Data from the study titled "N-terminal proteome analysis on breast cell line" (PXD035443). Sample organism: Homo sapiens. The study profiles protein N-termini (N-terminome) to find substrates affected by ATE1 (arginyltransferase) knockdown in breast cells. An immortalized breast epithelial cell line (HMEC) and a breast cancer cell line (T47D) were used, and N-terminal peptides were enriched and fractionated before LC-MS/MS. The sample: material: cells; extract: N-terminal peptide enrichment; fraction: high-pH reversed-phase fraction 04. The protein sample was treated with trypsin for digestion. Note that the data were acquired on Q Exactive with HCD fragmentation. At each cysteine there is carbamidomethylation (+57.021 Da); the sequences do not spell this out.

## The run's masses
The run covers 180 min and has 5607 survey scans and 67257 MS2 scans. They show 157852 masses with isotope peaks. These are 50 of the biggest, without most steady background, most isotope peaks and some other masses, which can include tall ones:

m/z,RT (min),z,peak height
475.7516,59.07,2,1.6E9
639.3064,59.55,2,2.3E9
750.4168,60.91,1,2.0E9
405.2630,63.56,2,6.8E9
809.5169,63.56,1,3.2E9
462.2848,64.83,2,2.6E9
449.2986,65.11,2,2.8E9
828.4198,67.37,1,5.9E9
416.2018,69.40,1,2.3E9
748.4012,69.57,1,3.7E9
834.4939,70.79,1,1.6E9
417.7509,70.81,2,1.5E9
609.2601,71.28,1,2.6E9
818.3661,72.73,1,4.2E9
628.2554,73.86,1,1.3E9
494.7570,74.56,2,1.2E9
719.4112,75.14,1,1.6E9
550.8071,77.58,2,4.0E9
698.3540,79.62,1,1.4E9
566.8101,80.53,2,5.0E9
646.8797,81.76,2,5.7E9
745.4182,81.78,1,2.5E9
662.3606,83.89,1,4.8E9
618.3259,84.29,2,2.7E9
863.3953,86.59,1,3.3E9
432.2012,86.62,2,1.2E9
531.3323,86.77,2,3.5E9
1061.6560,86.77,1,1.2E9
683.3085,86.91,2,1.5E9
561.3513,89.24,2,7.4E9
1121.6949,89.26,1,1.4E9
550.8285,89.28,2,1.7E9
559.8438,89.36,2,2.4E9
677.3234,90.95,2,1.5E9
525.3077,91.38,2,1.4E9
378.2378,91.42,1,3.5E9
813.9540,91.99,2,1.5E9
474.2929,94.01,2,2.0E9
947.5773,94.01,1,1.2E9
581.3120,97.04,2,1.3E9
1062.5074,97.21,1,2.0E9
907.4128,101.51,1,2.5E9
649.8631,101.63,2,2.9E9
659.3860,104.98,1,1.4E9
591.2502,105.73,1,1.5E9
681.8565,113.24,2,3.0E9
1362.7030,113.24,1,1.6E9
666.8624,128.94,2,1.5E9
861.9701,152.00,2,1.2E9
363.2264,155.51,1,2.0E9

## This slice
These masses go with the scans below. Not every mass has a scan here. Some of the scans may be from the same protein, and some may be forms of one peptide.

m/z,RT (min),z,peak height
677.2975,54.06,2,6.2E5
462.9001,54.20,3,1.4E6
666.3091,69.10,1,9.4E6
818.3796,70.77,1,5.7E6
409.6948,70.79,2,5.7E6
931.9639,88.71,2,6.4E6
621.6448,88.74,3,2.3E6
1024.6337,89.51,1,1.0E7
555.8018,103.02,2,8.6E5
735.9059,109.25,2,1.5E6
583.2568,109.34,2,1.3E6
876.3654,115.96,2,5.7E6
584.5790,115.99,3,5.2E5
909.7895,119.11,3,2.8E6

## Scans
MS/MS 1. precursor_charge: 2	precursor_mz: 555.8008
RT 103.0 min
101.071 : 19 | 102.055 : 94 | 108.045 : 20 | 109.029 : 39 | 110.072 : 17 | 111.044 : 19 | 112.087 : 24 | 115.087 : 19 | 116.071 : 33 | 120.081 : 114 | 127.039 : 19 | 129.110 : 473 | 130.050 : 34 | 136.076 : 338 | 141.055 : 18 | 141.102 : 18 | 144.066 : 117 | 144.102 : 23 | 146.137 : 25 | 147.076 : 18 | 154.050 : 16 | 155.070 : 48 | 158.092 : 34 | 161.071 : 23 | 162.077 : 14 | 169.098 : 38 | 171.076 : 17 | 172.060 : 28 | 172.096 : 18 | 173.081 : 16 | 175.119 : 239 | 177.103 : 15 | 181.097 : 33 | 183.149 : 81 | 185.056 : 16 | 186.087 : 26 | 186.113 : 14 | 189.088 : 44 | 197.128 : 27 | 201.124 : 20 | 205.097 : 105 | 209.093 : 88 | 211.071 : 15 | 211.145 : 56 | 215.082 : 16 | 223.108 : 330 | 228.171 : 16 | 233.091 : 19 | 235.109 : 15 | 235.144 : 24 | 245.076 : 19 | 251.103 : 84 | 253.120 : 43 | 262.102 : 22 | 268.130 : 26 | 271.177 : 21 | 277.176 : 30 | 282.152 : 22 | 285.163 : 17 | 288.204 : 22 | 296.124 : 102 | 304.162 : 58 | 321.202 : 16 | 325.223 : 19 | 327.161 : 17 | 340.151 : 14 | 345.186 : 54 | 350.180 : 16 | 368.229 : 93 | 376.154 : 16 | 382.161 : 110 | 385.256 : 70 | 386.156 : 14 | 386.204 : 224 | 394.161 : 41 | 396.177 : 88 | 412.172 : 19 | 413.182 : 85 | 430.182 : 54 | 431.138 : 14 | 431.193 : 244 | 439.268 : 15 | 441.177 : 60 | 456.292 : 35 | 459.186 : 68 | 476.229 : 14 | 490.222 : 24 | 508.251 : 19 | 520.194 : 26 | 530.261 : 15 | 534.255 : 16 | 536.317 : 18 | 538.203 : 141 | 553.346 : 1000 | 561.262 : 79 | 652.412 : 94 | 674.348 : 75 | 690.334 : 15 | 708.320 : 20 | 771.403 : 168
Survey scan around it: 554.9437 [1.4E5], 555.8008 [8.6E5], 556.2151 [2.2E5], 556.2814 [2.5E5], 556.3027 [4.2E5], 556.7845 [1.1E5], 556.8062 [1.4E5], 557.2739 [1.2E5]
Fragment assignments:
175.119 → y1 +R
288.204 → y2 +L
385.256 → y3 +P
456.292 → y4 +A
553.346 → y5 +P
277.176 → y5++
652.412 → y6 +V
209.093 → b2 +[-17.0265]-QP
296.124 → b3 +S
459.186 → b4 +Y
158.092 → y1-NH3
271.177 → y2-NH3
368.229 → y3-NH3
439.268 → y4-NH3
536.317 → y5-NH3
441.177 → b4-H2O
181.097 → a2
268.130 → a3
431.193 → a4
101.071 → Q immonium
112.087 → R-NH3 immonium
136.076 → Y immonium
Sequence: [-17.0265]-QPSYVPAPLR (prob. 99%)
Source protein: LIM domain only protein 7 (LMO7, Q8WWI1)

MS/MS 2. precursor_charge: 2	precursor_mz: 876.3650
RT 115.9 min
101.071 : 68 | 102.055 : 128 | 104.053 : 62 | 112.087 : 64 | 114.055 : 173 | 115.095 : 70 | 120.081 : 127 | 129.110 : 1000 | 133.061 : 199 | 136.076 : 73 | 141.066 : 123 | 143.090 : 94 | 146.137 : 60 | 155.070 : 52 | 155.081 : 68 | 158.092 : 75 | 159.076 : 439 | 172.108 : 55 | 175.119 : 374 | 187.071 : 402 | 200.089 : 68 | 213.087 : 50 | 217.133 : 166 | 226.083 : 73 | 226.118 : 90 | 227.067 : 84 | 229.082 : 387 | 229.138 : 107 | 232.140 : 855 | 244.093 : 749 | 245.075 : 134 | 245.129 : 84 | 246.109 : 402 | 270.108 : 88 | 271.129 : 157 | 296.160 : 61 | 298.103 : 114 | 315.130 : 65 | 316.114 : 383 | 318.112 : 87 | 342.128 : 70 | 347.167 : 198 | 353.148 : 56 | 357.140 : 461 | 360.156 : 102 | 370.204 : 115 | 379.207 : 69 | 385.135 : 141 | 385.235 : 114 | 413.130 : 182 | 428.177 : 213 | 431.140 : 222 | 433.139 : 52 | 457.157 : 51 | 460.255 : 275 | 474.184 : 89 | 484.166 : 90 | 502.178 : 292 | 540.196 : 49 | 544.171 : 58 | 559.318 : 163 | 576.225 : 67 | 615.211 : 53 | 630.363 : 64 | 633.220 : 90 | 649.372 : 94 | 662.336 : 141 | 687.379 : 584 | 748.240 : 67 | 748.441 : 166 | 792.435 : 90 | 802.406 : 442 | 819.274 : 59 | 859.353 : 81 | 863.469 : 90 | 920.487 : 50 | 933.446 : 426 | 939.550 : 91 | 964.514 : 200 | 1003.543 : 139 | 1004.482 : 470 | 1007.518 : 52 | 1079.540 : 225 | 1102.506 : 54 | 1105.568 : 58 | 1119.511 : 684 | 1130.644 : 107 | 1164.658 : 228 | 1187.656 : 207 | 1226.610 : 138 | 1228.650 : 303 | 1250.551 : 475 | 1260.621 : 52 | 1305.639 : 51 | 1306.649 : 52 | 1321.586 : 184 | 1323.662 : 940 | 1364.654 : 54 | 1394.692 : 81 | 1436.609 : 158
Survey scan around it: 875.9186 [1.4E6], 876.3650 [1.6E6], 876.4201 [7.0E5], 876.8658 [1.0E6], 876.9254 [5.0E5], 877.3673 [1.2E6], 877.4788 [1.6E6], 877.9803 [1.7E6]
Fragment assignments:
175.119 → y1 +R
232.140 → y2 +G
347.167 → y3 +D
460.255 → y4 +L
559.318 → y5 +V
630.363 → y6 +A
687.379 → y7 +G
802.406 → y8 +D
933.446 → y9 +M
1004.482 → y10 +A
1119.511 → y11 +D
1250.551 → y12 +M
1321.586 → y13 +A
1436.609 → y14 +D
187.071 → b2 +DA
316.114 → b3 +E
431.140 → b4 +D
502.178 → b5 +A
633.220 → b6 +M
748.240 → b7 +D
158.092 → y1-NH3
298.103 → b3-H2O
413.130 → b4-H2O
484.166 → b5-H2O
615.211 → b6-H2O
159.076 → a2
474.184 → a5
227.067 → ED-H2O internal
244.093 → DGA internal
245.075 → ED internal
318.112 → DAM internal
433.139 → DAMD internal
102.055 → E immonium
104.053 → M immonium
112.087 → R-NH3 immonium
Sequence: DAEDAMDAMDGAVLDGR (prob. 99%)
Source protein: Serine/arginine-rich splicing factor 2 (SRSF2, Q01130)

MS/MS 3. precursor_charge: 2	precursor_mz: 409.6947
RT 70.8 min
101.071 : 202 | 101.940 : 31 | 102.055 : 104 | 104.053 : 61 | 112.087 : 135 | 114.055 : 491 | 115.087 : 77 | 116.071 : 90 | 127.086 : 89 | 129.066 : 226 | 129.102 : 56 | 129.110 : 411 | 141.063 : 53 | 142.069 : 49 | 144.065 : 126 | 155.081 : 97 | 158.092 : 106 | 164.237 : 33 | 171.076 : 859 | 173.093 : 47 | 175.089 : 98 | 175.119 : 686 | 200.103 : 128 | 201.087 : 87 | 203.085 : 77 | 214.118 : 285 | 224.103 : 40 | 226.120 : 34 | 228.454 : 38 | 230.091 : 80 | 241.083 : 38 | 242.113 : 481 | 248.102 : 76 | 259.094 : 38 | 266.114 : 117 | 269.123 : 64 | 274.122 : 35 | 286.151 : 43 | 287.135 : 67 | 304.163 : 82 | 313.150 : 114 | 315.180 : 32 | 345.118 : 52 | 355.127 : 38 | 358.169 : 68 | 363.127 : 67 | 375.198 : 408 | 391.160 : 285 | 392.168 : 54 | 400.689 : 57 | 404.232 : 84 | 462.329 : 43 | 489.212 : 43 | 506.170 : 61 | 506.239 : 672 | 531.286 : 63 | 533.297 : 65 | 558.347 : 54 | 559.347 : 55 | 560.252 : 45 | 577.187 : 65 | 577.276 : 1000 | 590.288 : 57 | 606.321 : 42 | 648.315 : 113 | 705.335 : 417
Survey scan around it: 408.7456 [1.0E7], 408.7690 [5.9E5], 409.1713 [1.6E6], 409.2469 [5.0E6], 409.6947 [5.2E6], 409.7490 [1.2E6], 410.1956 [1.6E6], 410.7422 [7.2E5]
Fragment assignments:
175.119 → y1 +R
304.163 → y2 +E
375.198 → y3 +A
506.239 → y4 +M
577.276 → y5 +A
648.315 → y6 +A
705.335 → y7 +G
114.055 → b1 +[+42.0106]-A
171.076 → b2 +G
242.113 → b3 +A
313.150 → b4 +A
158.092 → y1-NH3
286.151 → y2-H2O
287.135 → y2-NH3
358.169 → y3-NH3
489.212 → y4-NH3
560.252 → y5-NH3
224.103 → b3-H2O
214.118 → a3
400.689 → prec-H2O++
101.071 → GA-CO internal
129.066 → GA internal
173.093 → AE-CO internal
175.089 → AM-CO internal
200.103 → GAA internal
201.087 → AE internal
203.085 → AM internal
274.122 → AAM internal
102.055 → E immonium
104.053 → M immonium
112.087 → R-NH3 immonium
Sequence: [+42.0106]-AGAAMAER (prob. 99%)
Source protein: Suppressor APC domain-containing protein 2 (SAPCD2, Q86UD0)

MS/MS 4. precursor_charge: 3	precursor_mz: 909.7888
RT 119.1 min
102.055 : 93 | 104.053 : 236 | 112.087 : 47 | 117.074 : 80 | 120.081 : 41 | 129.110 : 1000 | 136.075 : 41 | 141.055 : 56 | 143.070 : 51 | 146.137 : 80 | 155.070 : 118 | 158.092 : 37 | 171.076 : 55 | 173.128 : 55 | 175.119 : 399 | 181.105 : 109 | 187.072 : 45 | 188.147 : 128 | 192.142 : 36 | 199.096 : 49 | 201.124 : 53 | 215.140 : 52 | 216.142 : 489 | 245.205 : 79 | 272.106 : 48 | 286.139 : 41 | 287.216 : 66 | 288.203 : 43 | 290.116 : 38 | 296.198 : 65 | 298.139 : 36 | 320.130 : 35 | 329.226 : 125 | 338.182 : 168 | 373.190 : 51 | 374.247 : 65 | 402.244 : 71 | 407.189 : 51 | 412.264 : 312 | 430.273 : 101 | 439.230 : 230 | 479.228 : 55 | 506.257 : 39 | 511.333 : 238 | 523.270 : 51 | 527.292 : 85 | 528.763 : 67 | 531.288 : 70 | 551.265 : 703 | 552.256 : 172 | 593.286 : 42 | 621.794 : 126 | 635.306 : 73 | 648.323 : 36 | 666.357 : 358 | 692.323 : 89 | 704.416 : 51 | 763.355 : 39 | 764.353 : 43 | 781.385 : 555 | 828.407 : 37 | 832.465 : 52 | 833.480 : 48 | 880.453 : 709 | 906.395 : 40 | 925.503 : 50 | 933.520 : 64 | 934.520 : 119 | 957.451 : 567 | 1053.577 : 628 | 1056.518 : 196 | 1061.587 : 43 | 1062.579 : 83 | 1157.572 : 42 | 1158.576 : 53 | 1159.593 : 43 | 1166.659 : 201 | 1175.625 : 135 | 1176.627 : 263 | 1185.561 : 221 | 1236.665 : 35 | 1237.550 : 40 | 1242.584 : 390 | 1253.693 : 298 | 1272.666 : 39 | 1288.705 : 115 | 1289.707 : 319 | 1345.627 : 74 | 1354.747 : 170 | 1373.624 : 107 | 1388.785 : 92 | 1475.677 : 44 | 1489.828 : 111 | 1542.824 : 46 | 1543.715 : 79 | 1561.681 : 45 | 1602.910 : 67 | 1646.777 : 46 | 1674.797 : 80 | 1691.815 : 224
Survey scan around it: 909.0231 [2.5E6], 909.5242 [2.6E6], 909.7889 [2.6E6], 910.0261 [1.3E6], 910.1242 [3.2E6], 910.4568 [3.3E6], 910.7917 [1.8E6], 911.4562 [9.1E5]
Fragment assignments:
175.119 → y1 +R
338.182 → y2 +Y
439.230 → y3 +T
666.357 → y5 +NL
781.385 → y6 +D
880.453 → y7 +V
298.139 → b5++
692.323 → b6 +P
158.092 → y1-NH3
764.353 → y6-NH3
272.106 → GMT-H2O internal
286.139 → VEG internal
290.116 → GMT internal
320.130 → MTS internal
407.189 → PPPD internal
635.306 → PPPDVE internal
102.055 → E immonium
104.053 → M immonium
112.087 → R-NH3 immonium
136.075 → Y immonium
Sequence: MSYGRPPPDVEGMTSLKVDNLTYR isolated at M+1 (prob. 75%)
Source protein: Serine/arginine-rich splicing factor 2 (SRSF2, Q01130), if the peptide is right

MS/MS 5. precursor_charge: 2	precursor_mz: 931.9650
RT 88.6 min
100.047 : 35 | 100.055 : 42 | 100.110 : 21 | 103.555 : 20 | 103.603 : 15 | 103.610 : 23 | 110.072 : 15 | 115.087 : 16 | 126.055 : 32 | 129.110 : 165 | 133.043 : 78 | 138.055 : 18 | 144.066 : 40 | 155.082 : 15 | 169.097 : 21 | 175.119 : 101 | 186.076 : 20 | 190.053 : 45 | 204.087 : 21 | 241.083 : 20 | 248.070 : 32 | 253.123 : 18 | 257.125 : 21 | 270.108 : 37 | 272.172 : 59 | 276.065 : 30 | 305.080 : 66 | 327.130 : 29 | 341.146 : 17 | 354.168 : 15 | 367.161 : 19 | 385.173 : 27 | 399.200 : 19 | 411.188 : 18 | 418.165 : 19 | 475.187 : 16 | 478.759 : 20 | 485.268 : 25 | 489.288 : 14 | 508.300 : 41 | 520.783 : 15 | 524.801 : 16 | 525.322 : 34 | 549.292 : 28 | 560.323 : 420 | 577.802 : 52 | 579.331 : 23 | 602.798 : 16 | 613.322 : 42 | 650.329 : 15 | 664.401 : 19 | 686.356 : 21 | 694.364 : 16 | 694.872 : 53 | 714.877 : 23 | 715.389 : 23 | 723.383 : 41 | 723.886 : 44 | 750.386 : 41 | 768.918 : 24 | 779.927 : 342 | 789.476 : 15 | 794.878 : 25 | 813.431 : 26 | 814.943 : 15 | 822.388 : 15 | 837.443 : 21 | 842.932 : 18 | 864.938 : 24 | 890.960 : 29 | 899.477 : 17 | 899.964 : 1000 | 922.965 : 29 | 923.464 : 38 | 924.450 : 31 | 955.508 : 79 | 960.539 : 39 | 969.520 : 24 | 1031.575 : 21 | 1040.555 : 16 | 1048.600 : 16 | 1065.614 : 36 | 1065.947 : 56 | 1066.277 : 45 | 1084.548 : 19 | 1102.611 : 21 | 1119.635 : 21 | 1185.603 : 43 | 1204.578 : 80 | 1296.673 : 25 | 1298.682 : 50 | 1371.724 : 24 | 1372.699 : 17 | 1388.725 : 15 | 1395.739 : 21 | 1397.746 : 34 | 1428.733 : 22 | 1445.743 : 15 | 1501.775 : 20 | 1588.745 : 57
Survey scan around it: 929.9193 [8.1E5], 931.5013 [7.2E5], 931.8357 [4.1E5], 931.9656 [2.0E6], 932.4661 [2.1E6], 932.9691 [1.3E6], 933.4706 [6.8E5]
Fragment assignments:
175.119 → y1 +R
272.172 → y2 +P
525.322 → y4 +PR
489.288 → y10++
1048.600 → y11 +A
524.801 → y11++
1119.635 → y12 +A
560.323 → y12++
1388.725 → y15 +PGD
694.872 → y15++
1445.743 → y16 +G
723.383 → y16++
779.927 → y17++ +L
837.443 → y18++ +D
190.053 → b1 +[+42.0106]-M[+15.9949]
305.080 → b2 +D
418.165 → b3 +L
475.187 → b4 +G
508.300 → y4-NH3
579.331 → y5-NH3
789.476 → y7-NH3
960.539 → y10-NH3
1031.575 → y11-NH3
1102.611 → y12-NH3
1371.724 → y15-NH3
686.356 → y15-NH3++
1428.733 → y16-NH3
714.877 → y16-NH3++
241.083 → b2-CH4SO
354.168 → b3-CH4SO
411.188 → b4-CH4SO
899.964 → prec-CH4SO++
922.965 → prec-H2O++
257.125 → AAGG internal
270.108 → PGD internal
327.130 → GPGD internal
341.146 → PGDA internal
723.886 → y16++ 13C
923.464 → prec-H2O++ 13C
Sequence: [+42.0106]-M[+15.9949]DLGPGDAAGGGPLAPRPR (prob. 99%)
Source protein: Ubiquitin carboxyl-terminal hydrolase 43 (USP43, Q70EL4)

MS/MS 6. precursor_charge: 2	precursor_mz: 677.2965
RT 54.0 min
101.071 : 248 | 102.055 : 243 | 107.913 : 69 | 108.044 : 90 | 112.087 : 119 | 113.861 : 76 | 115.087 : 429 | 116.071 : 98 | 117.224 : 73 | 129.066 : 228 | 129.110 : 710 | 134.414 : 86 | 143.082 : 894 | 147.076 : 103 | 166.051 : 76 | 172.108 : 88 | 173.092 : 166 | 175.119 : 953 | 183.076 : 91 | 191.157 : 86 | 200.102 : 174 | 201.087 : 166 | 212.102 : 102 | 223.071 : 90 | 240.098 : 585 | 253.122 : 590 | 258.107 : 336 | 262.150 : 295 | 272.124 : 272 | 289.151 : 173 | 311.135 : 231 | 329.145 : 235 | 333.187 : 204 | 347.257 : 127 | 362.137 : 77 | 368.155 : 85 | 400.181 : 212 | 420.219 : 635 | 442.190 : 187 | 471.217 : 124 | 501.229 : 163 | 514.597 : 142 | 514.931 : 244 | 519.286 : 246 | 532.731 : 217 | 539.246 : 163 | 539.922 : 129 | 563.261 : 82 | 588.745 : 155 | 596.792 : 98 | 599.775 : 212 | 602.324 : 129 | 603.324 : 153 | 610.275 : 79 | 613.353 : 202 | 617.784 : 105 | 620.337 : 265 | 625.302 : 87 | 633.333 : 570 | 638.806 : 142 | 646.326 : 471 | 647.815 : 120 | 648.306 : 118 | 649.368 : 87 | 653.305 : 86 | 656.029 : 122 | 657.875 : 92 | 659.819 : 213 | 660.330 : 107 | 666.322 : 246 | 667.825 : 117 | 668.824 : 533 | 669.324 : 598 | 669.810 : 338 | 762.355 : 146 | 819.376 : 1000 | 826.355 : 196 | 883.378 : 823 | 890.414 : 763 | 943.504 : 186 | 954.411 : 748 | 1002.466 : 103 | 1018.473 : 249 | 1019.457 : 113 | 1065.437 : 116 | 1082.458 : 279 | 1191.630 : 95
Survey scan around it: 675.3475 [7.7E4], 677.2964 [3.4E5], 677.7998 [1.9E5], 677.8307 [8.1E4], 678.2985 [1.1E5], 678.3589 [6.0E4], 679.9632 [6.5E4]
Fragment assignments:
175.119 → y1 +R
262.150 → y2 +S
333.187 → y3 +A
420.219 → y4 +S
519.286 → y5 +V
666.322 → y6 +M[+15.9949]
826.355 → y7 +C
883.378 → y8 +G
442.190 → y8++
954.411 → y9 +A
1082.458 → y10 +Q
143.082 → b2 +AA
272.124 → b3 +E
400.181 → b4 +Q
471.217 → b5 +A
602.324 → y6-CH4SO
648.306 → y6-H2O
762.355 → y7-CH4SO
819.376 → y8-CH4SO
890.414 → y9-CH4SO
1018.473 → y10-CH4SO
1065.437 → y10-NH3
532.731 → y10-H2O++
115.087 → a2
311.135 → AEQ-H2O internal
329.145 → AEQ internal
101.071 → Q immonium
102.055 → E immonium
112.087 → R-NH3 immonium
Sequence: AAEQAGCM[+15.9949]VSASR (prob. 99%)
Source protein: Peroxisomal leader peptide-processing protease (TYSND1, Q2T9J0)

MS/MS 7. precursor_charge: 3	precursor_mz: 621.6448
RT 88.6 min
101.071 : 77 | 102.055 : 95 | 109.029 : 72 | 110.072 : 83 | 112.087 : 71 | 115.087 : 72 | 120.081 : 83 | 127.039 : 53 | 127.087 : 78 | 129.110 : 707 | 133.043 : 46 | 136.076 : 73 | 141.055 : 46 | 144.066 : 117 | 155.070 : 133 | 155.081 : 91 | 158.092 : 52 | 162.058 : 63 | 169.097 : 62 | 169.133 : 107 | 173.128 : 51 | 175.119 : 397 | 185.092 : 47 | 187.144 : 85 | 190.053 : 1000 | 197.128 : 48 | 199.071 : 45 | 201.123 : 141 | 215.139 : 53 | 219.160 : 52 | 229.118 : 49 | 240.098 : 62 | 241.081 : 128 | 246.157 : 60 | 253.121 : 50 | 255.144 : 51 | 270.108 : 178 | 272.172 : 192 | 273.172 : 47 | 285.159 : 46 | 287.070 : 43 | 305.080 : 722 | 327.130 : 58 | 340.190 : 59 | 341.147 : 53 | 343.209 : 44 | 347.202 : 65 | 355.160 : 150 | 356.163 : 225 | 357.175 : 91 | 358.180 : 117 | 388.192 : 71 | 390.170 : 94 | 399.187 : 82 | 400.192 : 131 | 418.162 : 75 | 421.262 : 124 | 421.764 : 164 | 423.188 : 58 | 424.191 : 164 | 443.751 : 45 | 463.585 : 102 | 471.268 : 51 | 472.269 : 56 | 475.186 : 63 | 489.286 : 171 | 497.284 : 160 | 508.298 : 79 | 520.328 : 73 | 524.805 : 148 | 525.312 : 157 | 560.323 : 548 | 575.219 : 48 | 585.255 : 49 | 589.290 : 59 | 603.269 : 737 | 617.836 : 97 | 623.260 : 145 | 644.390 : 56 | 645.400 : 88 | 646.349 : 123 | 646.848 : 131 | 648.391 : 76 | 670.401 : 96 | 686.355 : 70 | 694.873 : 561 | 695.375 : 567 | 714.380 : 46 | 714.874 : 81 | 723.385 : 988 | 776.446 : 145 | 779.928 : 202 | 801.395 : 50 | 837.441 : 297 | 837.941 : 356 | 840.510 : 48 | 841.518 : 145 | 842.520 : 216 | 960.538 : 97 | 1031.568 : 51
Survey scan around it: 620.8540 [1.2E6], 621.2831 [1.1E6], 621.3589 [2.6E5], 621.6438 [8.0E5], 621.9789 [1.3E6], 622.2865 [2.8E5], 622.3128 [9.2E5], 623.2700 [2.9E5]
The same neutral mass as scan 5, at another charge and at about the same time. Shared peaks include that scan's y2, y10++, y11++, y12++, y15++, y16++, y17++ and y18++.
Fragment assignments:
175.119 → y1 +R
272.172 → y2 +P
489.286 → y10++
524.805 → y11++ +A
560.323 → y12++ +A
617.836 → y13++ +D
646.349 → y14++ +G
694.873 → y15++ +P
723.385 → y16++ +G
779.928 → y17++ +L
837.441 → y18++ +D
190.053 → b1 +[+42.0106]-M[+15.9949]
305.080 → b2 +D
418.162 → b3 +L
475.186 → b4 +G
158.092 → y1-NH3
255.144 → y2-NH3
508.298 → y4-NH3
960.538 → y10-NH3
1031.568 → y11-NH3
686.355 → y15-NH3++
714.380 → y16-H2O++
714.874 → y16-NH3++
241.081 → b2-CH4SO
287.070 → b2-H2O
162.058 → a1
390.170 → a3
127.087 → GP-CO internal
155.081 → GP internal
169.097 → AP internal
201.123 → DL-CO internal
229.118 → DL internal
270.108 → PGD internal
327.130 → GPGD internal
341.147 → PGDA internal
112.087 → R-NH3 immonium
646.848 → y14++ 13C
695.375 → y15++ 13C
837.941 → y18++ 13C
Sequence: [+42.0106]-M[+15.9949]DLGPGDAAGGGPLAPRPR (prob. 99%)
Source protein: Ubiquitin carboxyl-terminal hydrolase 43 (USP43, Q70EL4)

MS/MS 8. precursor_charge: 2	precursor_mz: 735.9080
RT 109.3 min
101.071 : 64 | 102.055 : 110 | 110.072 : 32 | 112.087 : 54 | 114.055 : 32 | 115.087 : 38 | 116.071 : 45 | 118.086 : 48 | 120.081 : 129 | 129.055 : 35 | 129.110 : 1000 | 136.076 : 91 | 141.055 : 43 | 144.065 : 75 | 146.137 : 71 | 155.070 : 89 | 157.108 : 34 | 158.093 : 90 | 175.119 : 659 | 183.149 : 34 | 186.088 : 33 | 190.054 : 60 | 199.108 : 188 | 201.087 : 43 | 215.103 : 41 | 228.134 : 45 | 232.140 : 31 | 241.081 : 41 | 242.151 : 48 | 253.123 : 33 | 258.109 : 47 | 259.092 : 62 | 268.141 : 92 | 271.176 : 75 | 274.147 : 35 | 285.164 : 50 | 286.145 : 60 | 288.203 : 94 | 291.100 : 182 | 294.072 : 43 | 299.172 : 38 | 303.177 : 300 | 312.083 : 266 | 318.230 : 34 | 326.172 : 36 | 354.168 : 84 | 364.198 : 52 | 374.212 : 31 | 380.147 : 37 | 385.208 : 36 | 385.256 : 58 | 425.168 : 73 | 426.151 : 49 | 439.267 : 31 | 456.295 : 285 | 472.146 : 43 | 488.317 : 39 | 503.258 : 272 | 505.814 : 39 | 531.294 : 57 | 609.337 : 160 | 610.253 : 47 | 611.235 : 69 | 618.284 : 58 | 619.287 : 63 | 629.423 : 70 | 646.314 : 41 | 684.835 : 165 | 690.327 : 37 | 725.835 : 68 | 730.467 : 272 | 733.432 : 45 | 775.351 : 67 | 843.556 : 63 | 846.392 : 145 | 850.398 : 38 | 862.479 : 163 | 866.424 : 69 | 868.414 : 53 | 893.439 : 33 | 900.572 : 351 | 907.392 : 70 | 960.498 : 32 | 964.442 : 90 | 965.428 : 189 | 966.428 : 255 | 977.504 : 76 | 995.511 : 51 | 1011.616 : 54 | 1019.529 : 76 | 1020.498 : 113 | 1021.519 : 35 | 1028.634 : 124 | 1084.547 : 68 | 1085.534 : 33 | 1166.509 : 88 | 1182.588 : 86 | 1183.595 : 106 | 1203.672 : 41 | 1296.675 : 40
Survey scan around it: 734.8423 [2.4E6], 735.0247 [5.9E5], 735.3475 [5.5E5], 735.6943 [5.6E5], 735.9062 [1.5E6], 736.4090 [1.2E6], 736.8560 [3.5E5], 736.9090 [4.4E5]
Fragment assignments:
175.119 → y1 +R
288.203 → y2 +L
733.432 → y6
862.479 → y7 +E
977.504 → y8 +D
1203.672 → y10 +LL
268.141 → b2 +[-17.0265]-QR
609.337 → b5 +LLD
866.424 → b7 +EQ
1084.547 → b9 +FA
1183.595 → b10 +V
157.108 → y1-H2O
158.093 → y1-NH3
271.176 → y2-NH3
364.198 → b3-NH3
101.071 → Q immonium
102.055 → E immonium
112.087 → R-NH3 immonium
120.081 → F immonium
Sequence: [-17.0265]-QRLLDEQFAVLR (prob. 99%)
Source protein: Huntingtin-interacting protein 1-related protein (HIP1R, O75146)

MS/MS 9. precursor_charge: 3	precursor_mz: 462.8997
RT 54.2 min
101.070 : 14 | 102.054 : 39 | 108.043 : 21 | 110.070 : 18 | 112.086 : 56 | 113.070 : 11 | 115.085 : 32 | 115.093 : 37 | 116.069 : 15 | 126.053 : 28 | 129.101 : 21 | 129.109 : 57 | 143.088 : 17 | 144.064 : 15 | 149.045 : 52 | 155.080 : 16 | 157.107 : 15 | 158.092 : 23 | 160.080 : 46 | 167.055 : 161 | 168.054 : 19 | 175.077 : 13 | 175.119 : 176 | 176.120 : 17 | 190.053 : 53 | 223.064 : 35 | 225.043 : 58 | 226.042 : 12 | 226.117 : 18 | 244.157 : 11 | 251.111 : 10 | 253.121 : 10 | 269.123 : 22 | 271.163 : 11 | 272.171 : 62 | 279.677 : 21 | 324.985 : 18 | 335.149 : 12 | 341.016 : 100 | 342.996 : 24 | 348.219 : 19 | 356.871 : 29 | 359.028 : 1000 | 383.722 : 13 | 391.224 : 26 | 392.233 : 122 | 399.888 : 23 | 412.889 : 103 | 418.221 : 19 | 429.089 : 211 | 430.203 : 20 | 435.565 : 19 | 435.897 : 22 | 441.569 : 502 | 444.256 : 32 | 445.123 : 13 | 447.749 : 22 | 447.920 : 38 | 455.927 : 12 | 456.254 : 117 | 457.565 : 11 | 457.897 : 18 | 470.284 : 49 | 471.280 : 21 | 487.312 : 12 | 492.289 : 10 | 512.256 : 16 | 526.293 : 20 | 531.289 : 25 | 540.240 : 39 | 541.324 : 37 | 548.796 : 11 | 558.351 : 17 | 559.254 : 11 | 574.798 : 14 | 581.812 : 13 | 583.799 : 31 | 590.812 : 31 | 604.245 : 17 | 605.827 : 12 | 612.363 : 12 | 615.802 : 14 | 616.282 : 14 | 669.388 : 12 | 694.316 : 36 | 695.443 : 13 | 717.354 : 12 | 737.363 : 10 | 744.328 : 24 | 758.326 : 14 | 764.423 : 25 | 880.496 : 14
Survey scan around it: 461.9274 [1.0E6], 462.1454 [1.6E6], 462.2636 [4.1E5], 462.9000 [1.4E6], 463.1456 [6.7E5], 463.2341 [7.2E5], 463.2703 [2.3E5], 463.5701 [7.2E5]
Fragment assignments:
175.119 → y1 +R
487.312 → y4 +GVR
244.157 → y4++
558.351 → y5 +A
279.677 → y5++
392.233 → y8++ +PGA
356.871 → y10+++ +RE
399.888 → y11+++ +E
190.053 → b1 +[+42.0106]-M[+15.9949]
604.245 → b4 +ERE
758.326 → b6 +PG
157.107 → y1-H2O
158.092 → y1-NH3
470.284 → y4-NH3
541.324 → y5-NH3
271.163 → y5-NH3++
612.363 → y6-NH3
669.388 → y7-NH3
383.722 → y8-NH3++
447.749 → y9-H2O++
526.293 → y10-NH3++
590.812 → y11-NH3++
540.240 → b4-CH4SO
694.316 → b6-CH4SO
441.569 → prec-CH4SO+++
102.054 → E immonium
112.086 → R-NH3 immonium
Sequence: [+42.0106]-M[+15.9949]EREPGAAGVRR (prob. 98%)
Source protein: Nucleolar complex protein 4 homolog (NOC4L, Q9BVI4)

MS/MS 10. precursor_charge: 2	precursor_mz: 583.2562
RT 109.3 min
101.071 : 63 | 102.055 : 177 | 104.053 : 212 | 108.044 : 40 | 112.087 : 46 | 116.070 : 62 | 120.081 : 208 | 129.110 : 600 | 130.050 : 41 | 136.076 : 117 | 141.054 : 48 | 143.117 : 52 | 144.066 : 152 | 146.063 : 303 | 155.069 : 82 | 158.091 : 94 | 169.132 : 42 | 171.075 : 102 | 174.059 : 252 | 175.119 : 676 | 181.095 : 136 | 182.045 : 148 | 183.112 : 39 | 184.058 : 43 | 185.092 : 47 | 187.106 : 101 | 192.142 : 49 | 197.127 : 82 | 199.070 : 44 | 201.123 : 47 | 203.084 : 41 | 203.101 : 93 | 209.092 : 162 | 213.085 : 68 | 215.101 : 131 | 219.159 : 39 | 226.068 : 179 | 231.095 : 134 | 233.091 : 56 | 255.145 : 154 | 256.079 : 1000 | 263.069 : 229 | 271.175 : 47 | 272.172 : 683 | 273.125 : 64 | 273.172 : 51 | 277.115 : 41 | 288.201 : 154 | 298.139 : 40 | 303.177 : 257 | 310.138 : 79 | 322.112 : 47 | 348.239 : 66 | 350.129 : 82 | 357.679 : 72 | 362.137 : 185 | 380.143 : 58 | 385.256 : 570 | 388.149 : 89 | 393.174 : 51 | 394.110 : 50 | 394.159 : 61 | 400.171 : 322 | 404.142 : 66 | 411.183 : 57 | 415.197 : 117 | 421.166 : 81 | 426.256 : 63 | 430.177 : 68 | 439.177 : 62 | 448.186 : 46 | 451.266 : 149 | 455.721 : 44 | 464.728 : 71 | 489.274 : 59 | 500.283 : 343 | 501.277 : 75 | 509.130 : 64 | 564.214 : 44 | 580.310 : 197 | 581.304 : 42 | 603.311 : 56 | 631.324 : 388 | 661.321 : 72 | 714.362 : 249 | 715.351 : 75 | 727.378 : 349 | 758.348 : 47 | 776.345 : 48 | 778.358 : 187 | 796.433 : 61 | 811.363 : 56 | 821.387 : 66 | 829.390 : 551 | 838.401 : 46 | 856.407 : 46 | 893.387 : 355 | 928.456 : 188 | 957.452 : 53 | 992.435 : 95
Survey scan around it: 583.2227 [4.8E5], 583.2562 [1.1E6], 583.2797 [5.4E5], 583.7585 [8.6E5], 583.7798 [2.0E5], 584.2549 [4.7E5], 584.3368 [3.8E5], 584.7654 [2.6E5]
Fragment assignments:
175.119 → y1 +R
272.172 → y2 +P
385.256 → y3 +L
500.283 → y4 +D
631.324 → y5 +M
778.358 → y6 +M[+15.9949]
893.387 → y7 +D
174.059 → b1 +[+42.0106]-M
273.125 → b2 +V
158.091 → y1-NH3
255.145 → y2-NH3
714.362 → y6-CH4SO
829.390 → y7-CH4SO
928.456 → y8-CH4SO
146.063 → a1
362.137 → VDM[+15.9949] internal
394.110 → DM[+15.9949]M internal
104.053 → M immonium
112.087 → R-NH3 immonium
Sequence: [+42.0106]-MVDM[+15.9949]MDLPR (prob. 95%)
Source protein: Replication protein A 14 kDa subunit (RPA3, P35244)

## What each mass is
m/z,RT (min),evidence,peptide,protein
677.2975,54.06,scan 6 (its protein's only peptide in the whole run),AAEQAGCM[+15.9949]VSASR,TYSND1 (rests on one peptide)
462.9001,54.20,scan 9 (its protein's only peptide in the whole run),[+42.0106]-M[+15.9949]EREPGAAGVRR,NOC4L (rests on one peptide)
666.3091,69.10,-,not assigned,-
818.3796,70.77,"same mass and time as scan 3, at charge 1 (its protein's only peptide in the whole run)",[+42.0106]-AGAAMAER,SAPCD2 (rests on one peptide)
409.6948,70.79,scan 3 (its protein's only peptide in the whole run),[+42.0106]-AGAAMAER,SAPCD2 (rests on one peptide)
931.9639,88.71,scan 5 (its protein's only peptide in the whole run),[+42.0106]-M[+15.9949]DLGPGDAAGGGPLAPRPR,USP43 (rests on one peptide)
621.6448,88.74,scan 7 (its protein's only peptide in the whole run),[+42.0106]-M[+15.9949]DLGPGDAAGGGPLAPRPR,USP43 (rests on one peptide)
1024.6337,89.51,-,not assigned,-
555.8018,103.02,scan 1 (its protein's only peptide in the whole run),[-17.0265]-QPSYVPAPLR,LMO7 (rests on one peptide)
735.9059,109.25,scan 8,[-17.0265]-QRLLDEQFAVLR,HIP1R
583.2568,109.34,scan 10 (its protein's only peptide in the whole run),[+42.0106]-MVDM[+15.9949]MDLPR,RPA3 (rests on one peptide)
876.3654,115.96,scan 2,DAEDAMDAMDGAVLDGR,SRSF2
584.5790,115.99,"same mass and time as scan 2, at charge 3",DAEDAMDAMDGAVLDGR,SRSF2
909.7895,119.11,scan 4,MSYGRPPPDVEGMTSLKVDNLTYR isolated at M+1 (uncertain),"SRSF2, if the peptide is right"